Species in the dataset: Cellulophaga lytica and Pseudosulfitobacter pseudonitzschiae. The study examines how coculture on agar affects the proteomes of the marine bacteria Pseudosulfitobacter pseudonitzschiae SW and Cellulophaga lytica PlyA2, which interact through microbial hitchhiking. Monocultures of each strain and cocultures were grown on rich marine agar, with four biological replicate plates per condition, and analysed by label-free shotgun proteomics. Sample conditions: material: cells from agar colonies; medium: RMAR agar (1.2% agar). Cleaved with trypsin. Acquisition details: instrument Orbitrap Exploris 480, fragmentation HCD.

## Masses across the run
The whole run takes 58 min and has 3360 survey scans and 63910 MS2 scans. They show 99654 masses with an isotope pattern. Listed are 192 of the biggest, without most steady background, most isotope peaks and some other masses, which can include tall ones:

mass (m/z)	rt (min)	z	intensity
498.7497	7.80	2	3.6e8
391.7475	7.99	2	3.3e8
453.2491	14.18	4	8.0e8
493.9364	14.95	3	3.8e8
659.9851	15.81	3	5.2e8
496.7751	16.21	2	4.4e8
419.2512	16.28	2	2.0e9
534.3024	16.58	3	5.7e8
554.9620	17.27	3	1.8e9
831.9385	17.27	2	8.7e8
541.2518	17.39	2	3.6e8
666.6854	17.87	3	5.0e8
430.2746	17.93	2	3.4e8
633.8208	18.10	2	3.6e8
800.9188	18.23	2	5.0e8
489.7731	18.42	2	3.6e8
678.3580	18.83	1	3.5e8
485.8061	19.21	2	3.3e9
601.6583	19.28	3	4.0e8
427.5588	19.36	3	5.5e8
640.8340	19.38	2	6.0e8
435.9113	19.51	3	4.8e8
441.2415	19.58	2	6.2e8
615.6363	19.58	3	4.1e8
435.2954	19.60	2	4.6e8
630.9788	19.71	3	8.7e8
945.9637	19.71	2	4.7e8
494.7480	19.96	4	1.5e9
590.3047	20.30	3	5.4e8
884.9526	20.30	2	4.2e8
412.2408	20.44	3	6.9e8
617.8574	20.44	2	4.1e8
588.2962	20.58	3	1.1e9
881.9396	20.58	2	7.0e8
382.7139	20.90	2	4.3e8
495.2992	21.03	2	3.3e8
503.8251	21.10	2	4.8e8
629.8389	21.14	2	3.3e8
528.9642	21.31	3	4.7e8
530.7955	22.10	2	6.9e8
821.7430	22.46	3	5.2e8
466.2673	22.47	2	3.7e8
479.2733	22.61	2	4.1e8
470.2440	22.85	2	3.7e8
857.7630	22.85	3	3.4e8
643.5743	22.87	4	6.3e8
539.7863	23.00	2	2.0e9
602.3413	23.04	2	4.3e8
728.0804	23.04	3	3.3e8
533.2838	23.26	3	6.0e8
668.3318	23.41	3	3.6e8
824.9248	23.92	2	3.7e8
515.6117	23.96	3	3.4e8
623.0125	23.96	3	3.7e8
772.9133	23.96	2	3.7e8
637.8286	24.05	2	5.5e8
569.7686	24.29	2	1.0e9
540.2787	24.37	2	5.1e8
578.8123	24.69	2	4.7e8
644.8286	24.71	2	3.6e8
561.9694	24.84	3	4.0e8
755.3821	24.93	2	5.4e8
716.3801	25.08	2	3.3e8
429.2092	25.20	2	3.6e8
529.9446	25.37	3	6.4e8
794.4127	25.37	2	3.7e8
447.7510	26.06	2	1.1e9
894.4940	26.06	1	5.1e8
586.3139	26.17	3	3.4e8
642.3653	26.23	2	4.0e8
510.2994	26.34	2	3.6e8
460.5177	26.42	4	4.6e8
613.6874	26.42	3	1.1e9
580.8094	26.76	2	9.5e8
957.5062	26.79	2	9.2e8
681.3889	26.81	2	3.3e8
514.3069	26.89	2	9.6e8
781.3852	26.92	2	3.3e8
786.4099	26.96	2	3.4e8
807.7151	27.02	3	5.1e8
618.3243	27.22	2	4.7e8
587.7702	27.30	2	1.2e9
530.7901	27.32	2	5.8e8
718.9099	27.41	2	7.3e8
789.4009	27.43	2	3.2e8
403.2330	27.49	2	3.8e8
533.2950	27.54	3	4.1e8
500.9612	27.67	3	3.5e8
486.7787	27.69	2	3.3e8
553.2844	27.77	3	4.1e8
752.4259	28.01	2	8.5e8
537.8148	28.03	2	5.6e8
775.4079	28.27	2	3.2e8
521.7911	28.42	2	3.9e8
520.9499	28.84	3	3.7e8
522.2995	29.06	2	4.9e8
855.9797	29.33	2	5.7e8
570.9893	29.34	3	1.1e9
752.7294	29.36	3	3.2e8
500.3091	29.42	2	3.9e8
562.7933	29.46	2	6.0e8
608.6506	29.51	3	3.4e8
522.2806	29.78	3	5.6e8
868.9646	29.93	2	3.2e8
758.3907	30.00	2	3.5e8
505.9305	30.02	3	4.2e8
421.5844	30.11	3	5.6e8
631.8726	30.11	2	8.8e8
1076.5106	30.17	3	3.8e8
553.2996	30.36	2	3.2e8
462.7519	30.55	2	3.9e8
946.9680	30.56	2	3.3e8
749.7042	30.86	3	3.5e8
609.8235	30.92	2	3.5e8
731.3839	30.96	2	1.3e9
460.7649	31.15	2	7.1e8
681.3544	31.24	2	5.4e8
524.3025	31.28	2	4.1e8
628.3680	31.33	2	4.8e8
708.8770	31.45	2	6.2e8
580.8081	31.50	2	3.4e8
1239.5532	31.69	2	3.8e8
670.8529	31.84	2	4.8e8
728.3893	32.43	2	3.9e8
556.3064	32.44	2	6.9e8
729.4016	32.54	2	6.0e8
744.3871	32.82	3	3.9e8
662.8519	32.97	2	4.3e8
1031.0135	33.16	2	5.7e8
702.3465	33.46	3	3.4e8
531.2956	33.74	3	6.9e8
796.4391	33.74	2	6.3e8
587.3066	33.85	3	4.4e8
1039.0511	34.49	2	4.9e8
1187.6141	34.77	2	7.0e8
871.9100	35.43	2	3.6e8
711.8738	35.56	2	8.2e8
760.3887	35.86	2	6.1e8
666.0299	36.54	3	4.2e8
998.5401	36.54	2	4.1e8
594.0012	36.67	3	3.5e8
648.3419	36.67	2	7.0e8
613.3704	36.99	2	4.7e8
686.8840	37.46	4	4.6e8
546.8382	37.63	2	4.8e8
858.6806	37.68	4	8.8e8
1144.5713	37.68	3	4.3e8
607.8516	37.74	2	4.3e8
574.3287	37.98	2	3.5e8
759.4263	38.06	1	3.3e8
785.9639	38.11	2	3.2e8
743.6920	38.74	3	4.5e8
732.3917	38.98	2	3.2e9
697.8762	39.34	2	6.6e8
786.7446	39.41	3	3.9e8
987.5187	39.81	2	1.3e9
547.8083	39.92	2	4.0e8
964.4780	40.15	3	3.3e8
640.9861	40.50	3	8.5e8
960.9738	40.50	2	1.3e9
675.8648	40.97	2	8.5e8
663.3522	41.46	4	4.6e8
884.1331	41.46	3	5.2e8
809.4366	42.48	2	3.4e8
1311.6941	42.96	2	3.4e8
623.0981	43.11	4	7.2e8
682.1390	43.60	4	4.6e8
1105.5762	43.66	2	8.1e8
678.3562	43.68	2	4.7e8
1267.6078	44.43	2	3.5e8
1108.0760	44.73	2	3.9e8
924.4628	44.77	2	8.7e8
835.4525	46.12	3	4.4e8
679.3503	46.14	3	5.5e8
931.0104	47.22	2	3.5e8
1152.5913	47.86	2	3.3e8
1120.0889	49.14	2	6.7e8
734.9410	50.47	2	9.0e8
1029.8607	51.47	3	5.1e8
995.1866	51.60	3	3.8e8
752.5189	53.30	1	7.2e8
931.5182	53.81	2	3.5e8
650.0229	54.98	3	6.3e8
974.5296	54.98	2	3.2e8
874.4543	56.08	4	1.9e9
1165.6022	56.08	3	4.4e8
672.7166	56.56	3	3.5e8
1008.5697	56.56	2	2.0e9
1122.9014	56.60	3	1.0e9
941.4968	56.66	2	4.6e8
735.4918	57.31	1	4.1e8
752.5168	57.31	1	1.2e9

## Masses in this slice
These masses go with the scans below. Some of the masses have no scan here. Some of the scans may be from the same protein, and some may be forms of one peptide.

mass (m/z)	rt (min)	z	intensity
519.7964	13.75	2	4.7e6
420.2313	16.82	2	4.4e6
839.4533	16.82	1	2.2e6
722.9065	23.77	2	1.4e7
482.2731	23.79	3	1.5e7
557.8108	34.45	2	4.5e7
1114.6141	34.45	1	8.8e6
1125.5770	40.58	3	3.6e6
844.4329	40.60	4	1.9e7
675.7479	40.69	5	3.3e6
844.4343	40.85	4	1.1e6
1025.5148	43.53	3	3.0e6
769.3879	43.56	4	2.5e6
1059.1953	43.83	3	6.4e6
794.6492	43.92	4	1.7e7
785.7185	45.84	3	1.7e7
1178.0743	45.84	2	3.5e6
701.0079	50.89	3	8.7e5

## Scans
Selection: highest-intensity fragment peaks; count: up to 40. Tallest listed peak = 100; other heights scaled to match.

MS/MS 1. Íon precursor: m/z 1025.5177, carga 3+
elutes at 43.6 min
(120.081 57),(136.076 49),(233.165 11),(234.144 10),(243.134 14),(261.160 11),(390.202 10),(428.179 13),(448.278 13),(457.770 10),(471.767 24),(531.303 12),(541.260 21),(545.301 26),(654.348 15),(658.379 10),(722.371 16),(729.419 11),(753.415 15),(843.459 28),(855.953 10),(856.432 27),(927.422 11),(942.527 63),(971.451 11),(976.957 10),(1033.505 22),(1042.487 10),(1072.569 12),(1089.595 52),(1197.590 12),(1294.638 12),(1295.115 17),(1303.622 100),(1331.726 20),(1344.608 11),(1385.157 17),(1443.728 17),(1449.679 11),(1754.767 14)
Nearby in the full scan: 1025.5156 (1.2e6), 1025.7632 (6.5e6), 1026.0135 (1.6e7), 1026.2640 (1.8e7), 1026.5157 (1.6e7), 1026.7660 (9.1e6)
Fragment annotation: 1443.728 = y12, 722.371 = y12++, 855.953 = y15++ +PGL, 856.432 = b16-NH3++, 120.081 = imm F, 136.076 = imm Y
Candidate: YESIVKGETMPEPGLPESFNVLMHELK 0.55
Source protein: DNA-directed RNA polymerase subunit beta (rpoB, F0RA30), if the peptide is right

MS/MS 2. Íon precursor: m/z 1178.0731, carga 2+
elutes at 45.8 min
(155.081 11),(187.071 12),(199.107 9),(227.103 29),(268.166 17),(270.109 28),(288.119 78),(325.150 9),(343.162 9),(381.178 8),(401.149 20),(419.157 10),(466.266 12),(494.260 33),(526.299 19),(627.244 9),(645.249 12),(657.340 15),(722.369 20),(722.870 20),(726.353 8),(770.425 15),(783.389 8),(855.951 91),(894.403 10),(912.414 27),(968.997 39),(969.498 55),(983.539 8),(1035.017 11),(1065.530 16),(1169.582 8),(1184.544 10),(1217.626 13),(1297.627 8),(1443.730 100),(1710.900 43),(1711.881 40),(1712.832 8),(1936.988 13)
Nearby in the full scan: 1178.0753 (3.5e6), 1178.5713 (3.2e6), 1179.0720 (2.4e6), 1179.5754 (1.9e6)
Fragment annotation: 526.299 = y4, 657.340 = y5 +M, 770.425 = y6 +L, 983.539 = y8 +NV, 1217.626 = y10 +SF, 1443.730 = y12 +PE, 722.369 = y12++, 1710.900 = y15 +PGL, 855.951 = y15++, 1936.988 = y17 +PE, 968.997 = y17++, 187.071 = b2 +GE, 288.119 = b3 +T, 419.157 = b4 +M, 645.249 = b6 +PE, 912.414 = b9 +PGL, 270.109 = b3-H2O, 401.149 = b4-H2O, 627.244 = b6-H2O, 894.403 = b9-H2O, 155.081 = int(PG), 199.107 = int(PE-CO), 227.103 = int(PE), 268.166 = int(PGL), 381.178 = int(PEPG), 494.260 = int(PEPGL), 722.870 = y12++ isotope, 969.498 = y17++ isotope
Candidate: GETMPEPGLPESFNVLMHELK 0.99
Source protein: DNA-directed RNA polymerase subunit beta (rpoB, F0RA30)

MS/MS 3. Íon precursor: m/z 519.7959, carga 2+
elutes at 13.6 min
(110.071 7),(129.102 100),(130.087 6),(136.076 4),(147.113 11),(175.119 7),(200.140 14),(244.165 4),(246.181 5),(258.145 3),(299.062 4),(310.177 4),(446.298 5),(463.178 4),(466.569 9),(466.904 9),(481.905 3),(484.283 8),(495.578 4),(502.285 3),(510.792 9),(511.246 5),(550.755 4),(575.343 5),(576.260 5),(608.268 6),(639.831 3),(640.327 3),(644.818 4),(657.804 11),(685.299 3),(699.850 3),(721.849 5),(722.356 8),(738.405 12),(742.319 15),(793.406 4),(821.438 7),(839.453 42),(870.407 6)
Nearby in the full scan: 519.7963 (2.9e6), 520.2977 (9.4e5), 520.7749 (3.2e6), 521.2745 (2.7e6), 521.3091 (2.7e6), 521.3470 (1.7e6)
Fragment annotation: 147.113 = y1 +K, 246.181 = y2 +V, 446.298 = y4 +SI, 575.343 = y5 +E, 738.405 = y6 +Y, 839.453 = y7 +T, 484.283 = y8++ +K, 200.140 = b2 +AK, 793.406 = b7, 129.102 = y1-H2O, 130.087 = y1-NH3, 821.438 = y7-H2O, 510.792 = precursor-H2O++, 136.076 = imm Y
Candidate: AKTYESIVK 0.99
Source protein: DNA-directed RNA polymerase subunit beta (rpoB, F0RA30)

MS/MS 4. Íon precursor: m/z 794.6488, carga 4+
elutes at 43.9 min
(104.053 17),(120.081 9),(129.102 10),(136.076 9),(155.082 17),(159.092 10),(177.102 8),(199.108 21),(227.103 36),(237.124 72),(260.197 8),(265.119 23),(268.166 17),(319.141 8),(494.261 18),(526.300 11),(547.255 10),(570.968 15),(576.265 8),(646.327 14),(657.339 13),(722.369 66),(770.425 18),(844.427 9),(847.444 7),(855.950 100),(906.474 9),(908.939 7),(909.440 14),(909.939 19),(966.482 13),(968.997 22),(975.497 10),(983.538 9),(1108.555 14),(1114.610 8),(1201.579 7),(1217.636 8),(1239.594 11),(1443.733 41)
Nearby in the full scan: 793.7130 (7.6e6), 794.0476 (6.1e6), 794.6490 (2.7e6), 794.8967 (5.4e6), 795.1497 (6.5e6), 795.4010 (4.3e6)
Compared with scan 2, the neutral mass is about 820.43 Da heavier. Shared peaks include scan 2's y5, y6, y8, y10, y12, y12++, y15++ and y17++. Moved by the same mass: scan 2's b3 to 1108.555 (b10 here), b4 to 1239.594 (b11 here).
Fragment annotation: 260.197 = y2 +LK, 526.300 = y4 +HE, 657.339 = y5 +M, 770.425 = y6 +L, 983.538 = y8 +NV, 1217.636 = y10 +SF, 1443.733 = y12 +PE, 722.369 = y12++, 855.950 = y15++ +PGL, 570.968 = y15+++, 968.997 = y17++ +PE, 646.327 = y17+++, 265.119 = b2 +TY, 1108.555 = b10, 1239.594 = b11 +M, 129.102 = y1-H2O, 576.265 = b5-H2O, 237.124 = a2, 155.082 = int(PG), 199.108 = int(PE-CO), 227.103 = int(PE), 268.166 = int(PGL), 494.261 = int(PEPGL), 104.053 = imm M, 120.081 = imm F, 136.076 = imm Y
Candidate: TYESIVKGETMPEPGLPESFNVLMHELK 0.90
Source protein: DNA-directed RNA polymerase subunit beta (rpoB, F0RA30)

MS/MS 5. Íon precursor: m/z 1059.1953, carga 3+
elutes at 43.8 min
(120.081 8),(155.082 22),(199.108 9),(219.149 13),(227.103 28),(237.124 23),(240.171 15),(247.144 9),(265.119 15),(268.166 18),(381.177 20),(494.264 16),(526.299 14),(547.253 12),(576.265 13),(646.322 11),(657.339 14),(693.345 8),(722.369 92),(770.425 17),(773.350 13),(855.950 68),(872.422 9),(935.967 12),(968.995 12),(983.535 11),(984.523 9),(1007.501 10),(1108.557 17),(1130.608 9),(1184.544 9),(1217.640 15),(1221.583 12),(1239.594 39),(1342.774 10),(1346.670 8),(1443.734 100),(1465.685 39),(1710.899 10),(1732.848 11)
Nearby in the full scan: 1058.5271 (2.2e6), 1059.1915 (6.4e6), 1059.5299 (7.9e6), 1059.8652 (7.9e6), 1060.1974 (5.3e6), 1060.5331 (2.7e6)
Same neutral mass as scan 4, at another charge and at about the same time. The peaks in common include scan 4's y5, y6, y8, y10, y12, y12++, y15++ and y17++.
Fragment annotation: 526.299 = y4, 657.339 = y5 +M, 770.425 = y6 +L, 983.535 = y8 +NV, 1130.608 = y9 +F, 1217.640 = y10 +S, 1346.670 = y11 +E, 1443.734 = y12 +P, 722.369 = y12++, 1710.899 = y15 +PGL, 855.950 = y15++, 968.995 = y17++ +PE, 265.119 = b2 +TY, 693.345 = b6, 1007.501 = b9 +KGE, 1108.557 = b10 +T, 1239.594 = b11 +M, 1465.685 = b13 +PE, 1732.848 = b16 +PGL, 576.265 = b5-H2O, 1221.583 = b11-H2O, 237.124 = a2, 155.082 = int(PG), 199.108 = int(PE-CO), 227.103 = int(PE), 268.166 = int(PGL), 381.177 = int(PEPG), 494.264 = int(PEPGL), 120.081 = imm F
Candidate: TYESIVKGETMPEPGLPESFNVLMHELK 0.99
Source protein: DNA-directed RNA polymerase subunit beta (rpoB, F0RA30)

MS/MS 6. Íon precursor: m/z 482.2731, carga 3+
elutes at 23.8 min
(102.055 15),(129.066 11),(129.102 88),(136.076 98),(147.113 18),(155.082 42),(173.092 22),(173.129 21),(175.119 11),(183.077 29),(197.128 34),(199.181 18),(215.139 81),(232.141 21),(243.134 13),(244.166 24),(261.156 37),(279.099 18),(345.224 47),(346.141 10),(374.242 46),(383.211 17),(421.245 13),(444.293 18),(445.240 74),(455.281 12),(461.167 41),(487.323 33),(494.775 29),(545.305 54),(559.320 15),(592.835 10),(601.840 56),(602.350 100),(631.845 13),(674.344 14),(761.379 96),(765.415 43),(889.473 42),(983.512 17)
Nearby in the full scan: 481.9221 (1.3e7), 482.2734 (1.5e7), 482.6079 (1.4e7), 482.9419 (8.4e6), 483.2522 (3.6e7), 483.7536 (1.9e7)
Fragment annotation: 175.119 = y1 +R, 232.141 = y2 +G, 345.224 = y3 +I, 444.293 = y4 +V, 559.320 = y5 +D, 674.344 = y6 +D, 761.379 = y7 +S, 889.473 = y8 +K, 445.240 = y8++, 494.775 = y9++ +V, 601.840 = y11++ +LT, 243.134 = b2 +EI, 592.835 = y11-H2O++, 983.512 = b9-H2O, 102.055 = a1, 215.139 = a2
Candidate: EILTVKSDDVIGR 0.99
Source protein: DNA-directed RNA polymerase subunit beta (rpoB, F0RA30)
Apparently also in the isolation window: EAYDILNK/2 at m/z 483.25, with 147.113 = y1, 261.156 = y2, 374.242 = y3, 487.323 = y4, 602.350 = y5, 765.415 = y6

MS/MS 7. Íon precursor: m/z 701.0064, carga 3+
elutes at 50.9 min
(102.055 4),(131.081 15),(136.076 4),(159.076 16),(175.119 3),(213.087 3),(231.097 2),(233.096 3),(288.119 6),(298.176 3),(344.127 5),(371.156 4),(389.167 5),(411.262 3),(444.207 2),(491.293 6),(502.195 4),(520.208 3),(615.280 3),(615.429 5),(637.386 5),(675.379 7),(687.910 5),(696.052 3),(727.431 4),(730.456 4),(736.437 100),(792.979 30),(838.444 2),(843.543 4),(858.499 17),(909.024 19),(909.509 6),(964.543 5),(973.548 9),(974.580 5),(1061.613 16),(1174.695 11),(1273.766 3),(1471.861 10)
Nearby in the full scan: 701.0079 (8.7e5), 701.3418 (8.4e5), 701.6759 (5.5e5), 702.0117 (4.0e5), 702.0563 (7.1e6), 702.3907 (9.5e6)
Fragment annotation: 175.119 = y1 +R, 675.379 = y7, 838.444 = y8 +Y, 102.055 = imm E, 136.076 = imm Y
Candidate: FGEMEVWALEAYGASATLR 0.60
Source protein: DNA-directed RNA polymerase subunit beta (rpoB, F0RA30), if the peptide is right

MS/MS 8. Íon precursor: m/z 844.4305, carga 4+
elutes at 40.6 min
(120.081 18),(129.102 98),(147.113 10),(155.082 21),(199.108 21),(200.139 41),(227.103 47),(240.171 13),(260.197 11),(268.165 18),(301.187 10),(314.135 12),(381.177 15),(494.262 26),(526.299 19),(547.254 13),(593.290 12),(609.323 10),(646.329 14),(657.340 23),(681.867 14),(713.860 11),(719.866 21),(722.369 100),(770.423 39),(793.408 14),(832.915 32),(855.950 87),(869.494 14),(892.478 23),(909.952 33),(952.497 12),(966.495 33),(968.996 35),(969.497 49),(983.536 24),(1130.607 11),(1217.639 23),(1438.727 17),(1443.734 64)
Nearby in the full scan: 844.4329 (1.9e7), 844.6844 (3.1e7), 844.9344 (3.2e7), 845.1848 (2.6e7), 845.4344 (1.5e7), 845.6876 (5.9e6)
Compared with scan 4, the neutral mass is about 199.13 Da heavier. Recurring here: scan 4's y6, y8, y10, y12, y12++, y15++, y17++ and y17+++. Shifted by that mass: that scan's b11 to 1438.727 (b13 here).
Fragment annotation: 147.113 = y1 +K, 260.197 = y2 +L, 526.299 = y4 +HE, 657.340 = y5 +M, 770.423 = y6 +L, 869.494 = y7 +V, 983.536 = y8 +N, 1130.607 = y9 +F, 1217.639 = y10 +S, 609.323 = y10++, 1443.734 = y12 +PE, 722.369 = y12++, 855.950 = y15++ +PGL, 968.996 = y17++ +PE, 646.329 = y17+++, 200.139 = b2 +AK, 301.187 = b3 +T, 593.290 = b5 +YE, 793.408 = b7 +SI, 892.478 = b8 +V, 1438.727 = b13, 719.866 = b13++, 832.915 = b15++ +PE, 909.952 = b17++ +PG, 966.495 = b18++ +L, 129.102 = y1-H2O, 713.860 = y12-NH3++, 155.082 = int(PG), 199.108 = int(PE-CO), 227.103 = int(PE), 268.165 = int(PGL), 314.135 = int(PES), 381.177 = int(PEPG), 494.262 = int(PEPGL), 120.081 = imm F, 969.497 = y17++ isotope
Candidate: AKTYESIVKGETMPEPGLPESFNVLMHELK 0.99
Source protein: DNA-directed RNA polymerase subunit beta (rpoB, F0RA30)

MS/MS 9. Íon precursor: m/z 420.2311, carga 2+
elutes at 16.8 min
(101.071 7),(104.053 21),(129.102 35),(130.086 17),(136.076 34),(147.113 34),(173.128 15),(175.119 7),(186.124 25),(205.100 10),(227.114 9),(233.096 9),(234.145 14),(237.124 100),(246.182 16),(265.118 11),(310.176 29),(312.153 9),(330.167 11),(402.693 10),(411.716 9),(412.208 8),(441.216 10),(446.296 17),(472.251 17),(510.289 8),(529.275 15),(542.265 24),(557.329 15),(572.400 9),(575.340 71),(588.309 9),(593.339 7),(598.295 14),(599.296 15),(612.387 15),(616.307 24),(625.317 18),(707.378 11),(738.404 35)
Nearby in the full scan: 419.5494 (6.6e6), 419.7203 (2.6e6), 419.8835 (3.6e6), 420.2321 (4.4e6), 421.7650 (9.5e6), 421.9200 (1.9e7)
Compared with scan 3, this peptide measures about 199.13 Da lighter. The peaks in common include scan 3's y1, y2, y4, y5 and y6.
Fragment annotation: 147.113 = y1 +K, 246.182 = y2 +V, 446.296 = y4 +SI, 575.340 = y5 +E, 738.404 = y6 +Y, 265.118 = b2 +TY, 129.102 = y1-H2O, 130.086 = y1-NH3, 557.329 = y5-H2O, 237.124 = a2, 411.716 = precursor-NH3++, 312.153 = int(ESI-H2O), 330.167 = int(ESI), 136.076 = imm Y
Candidate: TYESIVK 0.95
Source protein: DNA-directed RNA polymerase subunit beta (rpoB, F0RA30)

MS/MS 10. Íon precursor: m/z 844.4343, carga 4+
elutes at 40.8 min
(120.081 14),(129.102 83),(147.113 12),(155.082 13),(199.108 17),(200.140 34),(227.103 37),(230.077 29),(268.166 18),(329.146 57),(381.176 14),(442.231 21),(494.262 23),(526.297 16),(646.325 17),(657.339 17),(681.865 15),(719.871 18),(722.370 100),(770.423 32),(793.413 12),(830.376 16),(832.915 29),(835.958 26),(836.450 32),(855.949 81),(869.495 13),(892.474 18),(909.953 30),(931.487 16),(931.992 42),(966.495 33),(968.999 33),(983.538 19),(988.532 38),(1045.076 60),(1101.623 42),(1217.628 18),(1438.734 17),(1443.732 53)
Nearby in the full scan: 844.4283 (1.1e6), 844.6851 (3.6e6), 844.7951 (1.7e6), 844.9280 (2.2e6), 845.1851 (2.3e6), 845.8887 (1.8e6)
The same precursor as scan 8 and at about the same time. Recurring here: scan 8's y6, y7, y8, y10, y12, y12++, y15++ and y17++.
Fragment annotation: 147.113 = y1 +K, 526.297 = y4 +HEL, 657.339 = y5 +M, 770.423 = y6 +L, 869.495 = y7 +V, 983.538 = y8 +N, 1217.628 = y10 +SF, 1443.732 = y12 +PE, 722.370 = y12++, 855.949 = y15++ +PGL, 968.999 = y17++ +PE, 200.140 = b2 +AK, 793.413 = b7, 892.474 = b8 +V, 1438.734 = b13, 719.871 = b13++, 832.915 = b15++ +PE, 909.953 = b17++ +PG, 966.495 = b18++ +L, 129.102 = y1-H2O, 155.082 = int(PG), 199.108 = int(PE-CO), 227.103 = int(PE), 268.166 = int(PGL), 381.176 = int(PEPG), 494.262 = int(PEPGL), 120.081 = imm F
Candidate: AKTYESIVKGETMPEPGLPESFNVLMHELK 0.90
Source protein: DNA-directed RNA polymerase subunit beta (rpoB, F0RA30)

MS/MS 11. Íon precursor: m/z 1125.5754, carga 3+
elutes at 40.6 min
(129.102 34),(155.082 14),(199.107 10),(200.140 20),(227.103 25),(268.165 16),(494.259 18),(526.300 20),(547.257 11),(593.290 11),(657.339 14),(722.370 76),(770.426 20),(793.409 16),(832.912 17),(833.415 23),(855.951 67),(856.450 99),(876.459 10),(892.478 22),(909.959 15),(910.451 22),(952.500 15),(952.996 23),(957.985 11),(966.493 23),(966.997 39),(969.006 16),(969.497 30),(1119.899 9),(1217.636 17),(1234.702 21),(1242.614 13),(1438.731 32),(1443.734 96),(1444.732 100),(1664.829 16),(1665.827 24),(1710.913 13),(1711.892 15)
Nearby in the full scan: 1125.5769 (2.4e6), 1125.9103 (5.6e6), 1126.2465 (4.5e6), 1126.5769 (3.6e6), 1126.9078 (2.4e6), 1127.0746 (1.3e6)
Same neutral mass as scan 10, at another charge and at about the same time. Recurring here: scan 10's y4, y5, y6, y10, y12, y12++, y15++ and y17++.
Fragment annotation: 526.300 = y4, 657.339 = y5 +M, 770.426 = y6 +L, 1217.636 = y10, 1443.734 = y12 +PE, 722.370 = y12++, 855.951 = y15++ +PGL, 969.006 = y17++ +PE, 200.140 = b2 +AK, 593.290 = b5 +TYE, 793.409 = b7 +SI, 892.478 = b8 +V, 1438.731 = b13, 1664.829 = b15 +PE, 832.912 = b15++, 909.959 = b17++ +PG, 966.493 = b18++ +L, 129.102 = y1-H2O, 957.985 = b18-NH3++, 1119.899 = precursor-NH3+++, 155.082 = int(PG), 199.107 = int(PE-CO), 227.103 = int(PE), 268.165 = int(PGL), 494.259 = int(PEPGL), 833.415 = b15++ isotope, 856.450 = y15++ isotope, 966.997 = b18++ isotope, 1444.732 = y12 isotope, 1665.827 = b15 isotope
Candidate: AKTYESIVKGETMPEPGLPESFNVLMHELK 0.90
Source protein: DNA-directed RNA polymerase subunit beta (rpoB, F0RA30)

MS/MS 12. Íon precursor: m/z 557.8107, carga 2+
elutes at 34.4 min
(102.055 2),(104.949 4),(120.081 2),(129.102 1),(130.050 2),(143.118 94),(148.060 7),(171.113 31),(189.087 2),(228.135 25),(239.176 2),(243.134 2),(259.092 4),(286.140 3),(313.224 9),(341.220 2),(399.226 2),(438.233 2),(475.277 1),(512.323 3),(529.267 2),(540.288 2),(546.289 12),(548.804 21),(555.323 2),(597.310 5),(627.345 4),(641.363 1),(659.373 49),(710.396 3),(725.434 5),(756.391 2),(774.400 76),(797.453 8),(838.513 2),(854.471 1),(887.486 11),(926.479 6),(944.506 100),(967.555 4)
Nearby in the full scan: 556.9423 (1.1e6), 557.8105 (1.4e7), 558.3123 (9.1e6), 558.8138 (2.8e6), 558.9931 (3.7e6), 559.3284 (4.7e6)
Fragment annotation: 148.060 = y1 +E, 546.289 = y4 +RLE, 659.373 = y5 +I, 774.400 = y6 +D, 887.486 = y7 +L, 944.506 = y8 +G, 171.113 = b2 +GL, 228.135 = b3 +G, 341.220 = b4 +L, 725.434 = b7 +DIR, 838.513 = b8 +L, 967.555 = b9 +E, 130.050 = y1-H2O, 259.092 = y2-H2O, 529.267 = y4-NH3, 641.363 = y5-H2O, 756.391 = y6-H2O, 438.233 = b5-H2O, 475.277 = b9-H2O++, 143.118 = a2, 313.224 = a4, 548.804 = precursor-H2O++, 243.134 = int(LE), 286.140 = int(GLD), 399.226 = int(LGLD), 512.323 = int(IRLE), 102.055 = imm E
Candidate: GLGLDIRLEE 0.99
Source protein: DNA-directed RNA polymerase subunit beta (rpoB, F0RA30)

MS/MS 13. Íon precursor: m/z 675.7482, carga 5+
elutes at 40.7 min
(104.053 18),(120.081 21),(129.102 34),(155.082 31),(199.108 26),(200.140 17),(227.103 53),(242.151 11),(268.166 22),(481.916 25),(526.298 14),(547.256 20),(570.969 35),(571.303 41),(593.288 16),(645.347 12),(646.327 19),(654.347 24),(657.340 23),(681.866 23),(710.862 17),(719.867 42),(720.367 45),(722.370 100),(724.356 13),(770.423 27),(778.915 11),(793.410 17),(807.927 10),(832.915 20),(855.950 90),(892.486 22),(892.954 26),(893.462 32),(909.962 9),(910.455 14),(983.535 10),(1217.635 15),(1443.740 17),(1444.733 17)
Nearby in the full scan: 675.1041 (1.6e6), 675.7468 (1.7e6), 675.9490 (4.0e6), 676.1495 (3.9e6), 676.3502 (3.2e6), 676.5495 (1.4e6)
Same neutral mass as scan 11, at another charge and at about the same time. Shared peaks include scan 11's b15++, y4, y5, y6, y10, y12, y12++ and y15++.
Fragment annotation: 526.298 = y4, 657.340 = y5 +M, 770.423 = y6 +L, 983.535 = y8 +NV, 1217.635 = y10 +SF, 1443.740 = y12 +PE, 722.370 = y12++, 481.916 = y12+++, 778.915 = y13++ +L, 855.950 = y15++ +PG, 570.969 = y15+++, 200.140 = b2 +AK, 593.288 = b5 +TYE, 793.410 = b7 +SI, 892.486 = b8 +V, 654.347 = b12++, 719.867 = b13++ +M, 832.915 = b15++ +PE, 129.102 = y1-H2O, 645.347 = b12-H2O++, 710.862 = b13-H2O++, 155.082 = int(PG), 199.108 = int(PE-CO), 227.103 = int(PE), 268.166 = int(PGL), 104.053 = imm M, 120.081 = imm F, 571.303 = y15+++ isotope, 720.367 = b13++ isotope, 1444.733 = y12 isotope
Candidate: AKTYESIVKGETMPEPGLPESFNVLMHELK 0.90
Source protein: DNA-directed RNA polymerase subunit beta (rpoB, F0RA30)

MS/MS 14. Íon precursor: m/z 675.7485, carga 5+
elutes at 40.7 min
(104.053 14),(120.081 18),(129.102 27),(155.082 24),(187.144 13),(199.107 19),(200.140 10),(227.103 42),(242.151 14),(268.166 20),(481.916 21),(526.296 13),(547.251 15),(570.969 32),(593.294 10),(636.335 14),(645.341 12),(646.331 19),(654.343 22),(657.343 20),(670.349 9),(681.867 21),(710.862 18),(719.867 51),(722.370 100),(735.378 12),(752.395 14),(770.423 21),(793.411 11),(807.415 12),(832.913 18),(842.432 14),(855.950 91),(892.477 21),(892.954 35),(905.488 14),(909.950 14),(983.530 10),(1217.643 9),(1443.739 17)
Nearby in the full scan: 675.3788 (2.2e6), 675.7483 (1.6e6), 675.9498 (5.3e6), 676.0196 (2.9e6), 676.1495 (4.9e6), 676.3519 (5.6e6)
The same precursor as scan 13 and at about the same time. Shared peaks include that scan's y6, y8, y10, y12, y12++, y12+++, y15++ and y15+++.
Fragment annotation: 526.296 = y4, 657.343 = y5 +M, 770.423 = y6 +L, 983.530 = y8 +NV, 1217.643 = y10 +SF, 1443.739 = y12 +PE, 722.370 = y12++, 481.916 = y12+++, 807.415 = y14++ +GL, 855.950 = y15++ +P, 570.969 = y15+++, 646.331 = y17+++ +PE, 200.140 = b2 +AK, 593.294 = b5 +TYE, 793.411 = b7 +SI, 892.477 = b8 +V, 654.343 = b12++, 719.867 = b13++ +M, 832.913 = b15++ +PE, 909.950 = b17++ +PG, 129.102 = y1-H2O, 645.341 = b12-H2O++, 710.862 = b13-H2O++, 155.082 = int(PG), 199.107 = int(PE-CO), 227.103 = int(PE), 268.166 = int(PGL), 104.053 = imm M, 120.081 = imm F
Candidate: AKTYESIVKGETMPEPGLPESFNVLMHELK 0.99
Source protein: DNA-directed RNA polymerase subunit beta (rpoB, F0RA30)

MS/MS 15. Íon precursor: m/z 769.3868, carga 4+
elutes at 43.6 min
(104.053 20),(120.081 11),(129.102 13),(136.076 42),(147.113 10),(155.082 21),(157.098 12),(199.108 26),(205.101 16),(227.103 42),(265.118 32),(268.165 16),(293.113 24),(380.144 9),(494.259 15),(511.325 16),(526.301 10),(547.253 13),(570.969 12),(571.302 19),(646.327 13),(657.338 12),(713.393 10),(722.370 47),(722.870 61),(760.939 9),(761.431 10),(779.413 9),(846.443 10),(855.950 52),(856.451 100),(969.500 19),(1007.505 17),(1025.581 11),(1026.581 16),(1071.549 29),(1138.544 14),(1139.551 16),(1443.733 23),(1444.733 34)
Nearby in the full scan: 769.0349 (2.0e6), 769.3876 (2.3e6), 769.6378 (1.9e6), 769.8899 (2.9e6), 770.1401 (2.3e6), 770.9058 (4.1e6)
Compared with scan 5, the neutral mass is about 101.05 Da lighter. Shared peaks include scan 5's y4, y5, y12, y12++ and y15++. Moved by the same mass: that scan's b10 to 1007.505 (b9 here), b11 to 1138.544 (b10 here).
Fragment annotation: 147.113 = y1 +K, 526.301 = y4 +HEL, 657.338 = y5 +M, 1443.733 = y12, 722.370 = y12++, 855.950 = y15++ +PGL, 570.969 = y15+++, 646.327 = y17+++ +PE, 293.113 = b2 +YE, 380.144 = b3 +S, 1007.505 = b9, 1138.544 = b10 +M, 129.102 = y1-H2O, 265.118 = a2, 268.165 = int(PGL), 494.259 = int(PEPGL), 104.053 = imm M, 120.081 = imm F, 136.076 = imm Y, 571.302 = y15+++ isotope, 722.870 = y12++ isotope, 856.451 = y15++ isotope, 1139.551 = b10 isotope, 1444.733 = y12 isotope
Candidate: YESIVKGETMPEPGLPESFNVLMHELK 0.90
Source protein: DNA-directed RNA polymerase subunit beta (rpoB, F0RA30)

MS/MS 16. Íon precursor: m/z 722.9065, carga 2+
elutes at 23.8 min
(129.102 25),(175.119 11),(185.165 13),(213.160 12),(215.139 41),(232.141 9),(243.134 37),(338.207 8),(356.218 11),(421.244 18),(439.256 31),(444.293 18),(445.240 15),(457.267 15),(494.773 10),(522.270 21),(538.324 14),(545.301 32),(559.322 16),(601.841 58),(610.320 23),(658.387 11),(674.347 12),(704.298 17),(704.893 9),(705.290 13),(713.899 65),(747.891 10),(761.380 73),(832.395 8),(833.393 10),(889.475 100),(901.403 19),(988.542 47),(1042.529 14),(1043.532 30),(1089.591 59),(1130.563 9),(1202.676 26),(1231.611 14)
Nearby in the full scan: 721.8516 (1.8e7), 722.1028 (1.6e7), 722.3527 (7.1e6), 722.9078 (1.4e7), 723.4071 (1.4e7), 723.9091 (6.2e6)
The same neutral mass as scan 6, at another charge and at about the same time. Recurring here: scan 6's y4, y5, y6, y7, y8, y8++, y9++ and y11++.
Fragment annotation: 175.119 = y1 +R, 232.141 = y2 +G, 444.293 = y4 +VI, 559.322 = y5 +D, 674.347 = y6 +D, 761.380 = y7 +S, 889.475 = y8 +K, 445.240 = y8++, 988.542 = y9 +V, 494.773 = y9++, 1089.591 = y10 +T, 545.301 = y10++, 1202.676 = y11 +L, 601.841 = y11++, 658.387 = y12++ +I, 243.134 = b2 +EI, 356.218 = b3 +L, 457.267 = b4 +T, 338.207 = b3-H2O, 439.256 = b4-H2O, 538.324 = b5-H2O, 215.139 = a2, 713.899 = precursor-H2O++, 185.165 = int(VI-CO), 213.160 = int(VI)
Candidate: EILTVKSDDVIGR 0.99
Source protein: DNA-directed RNA polymerase subunit beta (rpoB, F0RA30)

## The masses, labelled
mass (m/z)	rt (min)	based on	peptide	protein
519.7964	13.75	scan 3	AKTYESIVK	rpoB
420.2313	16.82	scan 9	TYESIVK	rpoB
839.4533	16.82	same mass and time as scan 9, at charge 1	TYESIVK	rpoB
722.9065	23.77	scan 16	EILTVKSDDVIGR	rpoB
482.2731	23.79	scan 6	EILTVKSDDVIGR	rpoB
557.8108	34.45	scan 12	GLGLDIRLEE	rpoB
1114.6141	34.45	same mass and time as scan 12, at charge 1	GLGLDIRLEE	rpoB
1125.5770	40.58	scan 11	AKTYESIVKGETMPEPGLPESFNVLMHELK	rpoB
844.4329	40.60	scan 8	AKTYESIVKGETMPEPGLPESFNVLMHELK	rpoB
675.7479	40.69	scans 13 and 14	AKTYESIVKGETMPEPGLPESFNVLMHELK	rpoB
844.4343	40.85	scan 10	AKTYESIVKGETMPEPGLPESFNVLMHELK	rpoB
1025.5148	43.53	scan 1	YESIVKGETMPEPGLPESFNVLMHELK (uncertain)	rpoB, if the peptide is right
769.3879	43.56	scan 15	YESIVKGETMPEPGLPESFNVLMHELK	rpoB
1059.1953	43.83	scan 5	TYESIVKGETMPEPGLPESFNVLMHELK	rpoB
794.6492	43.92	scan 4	TYESIVKGETMPEPGLPESFNVLMHELK	rpoB
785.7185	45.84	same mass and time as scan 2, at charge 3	GETMPEPGLPESFNVLMHELK	rpoB
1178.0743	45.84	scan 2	GETMPEPGLPESFNVLMHELK	rpoB
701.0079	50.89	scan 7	FGEMEVWALEAYGASATLR (uncertain)	rpoB, if the peptide is right

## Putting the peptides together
- Scans 2, 3, 4, 5, 6, 8, 9, 10, 11, 12, 13, 14, 15 and 16: 8 peptides of DNA-directed RNA polymerase subunit beta (rpoB, F0RA30). These scans cover residues 1217-1269 of its 1269 residues. Scans 1 and 7 may belong here too.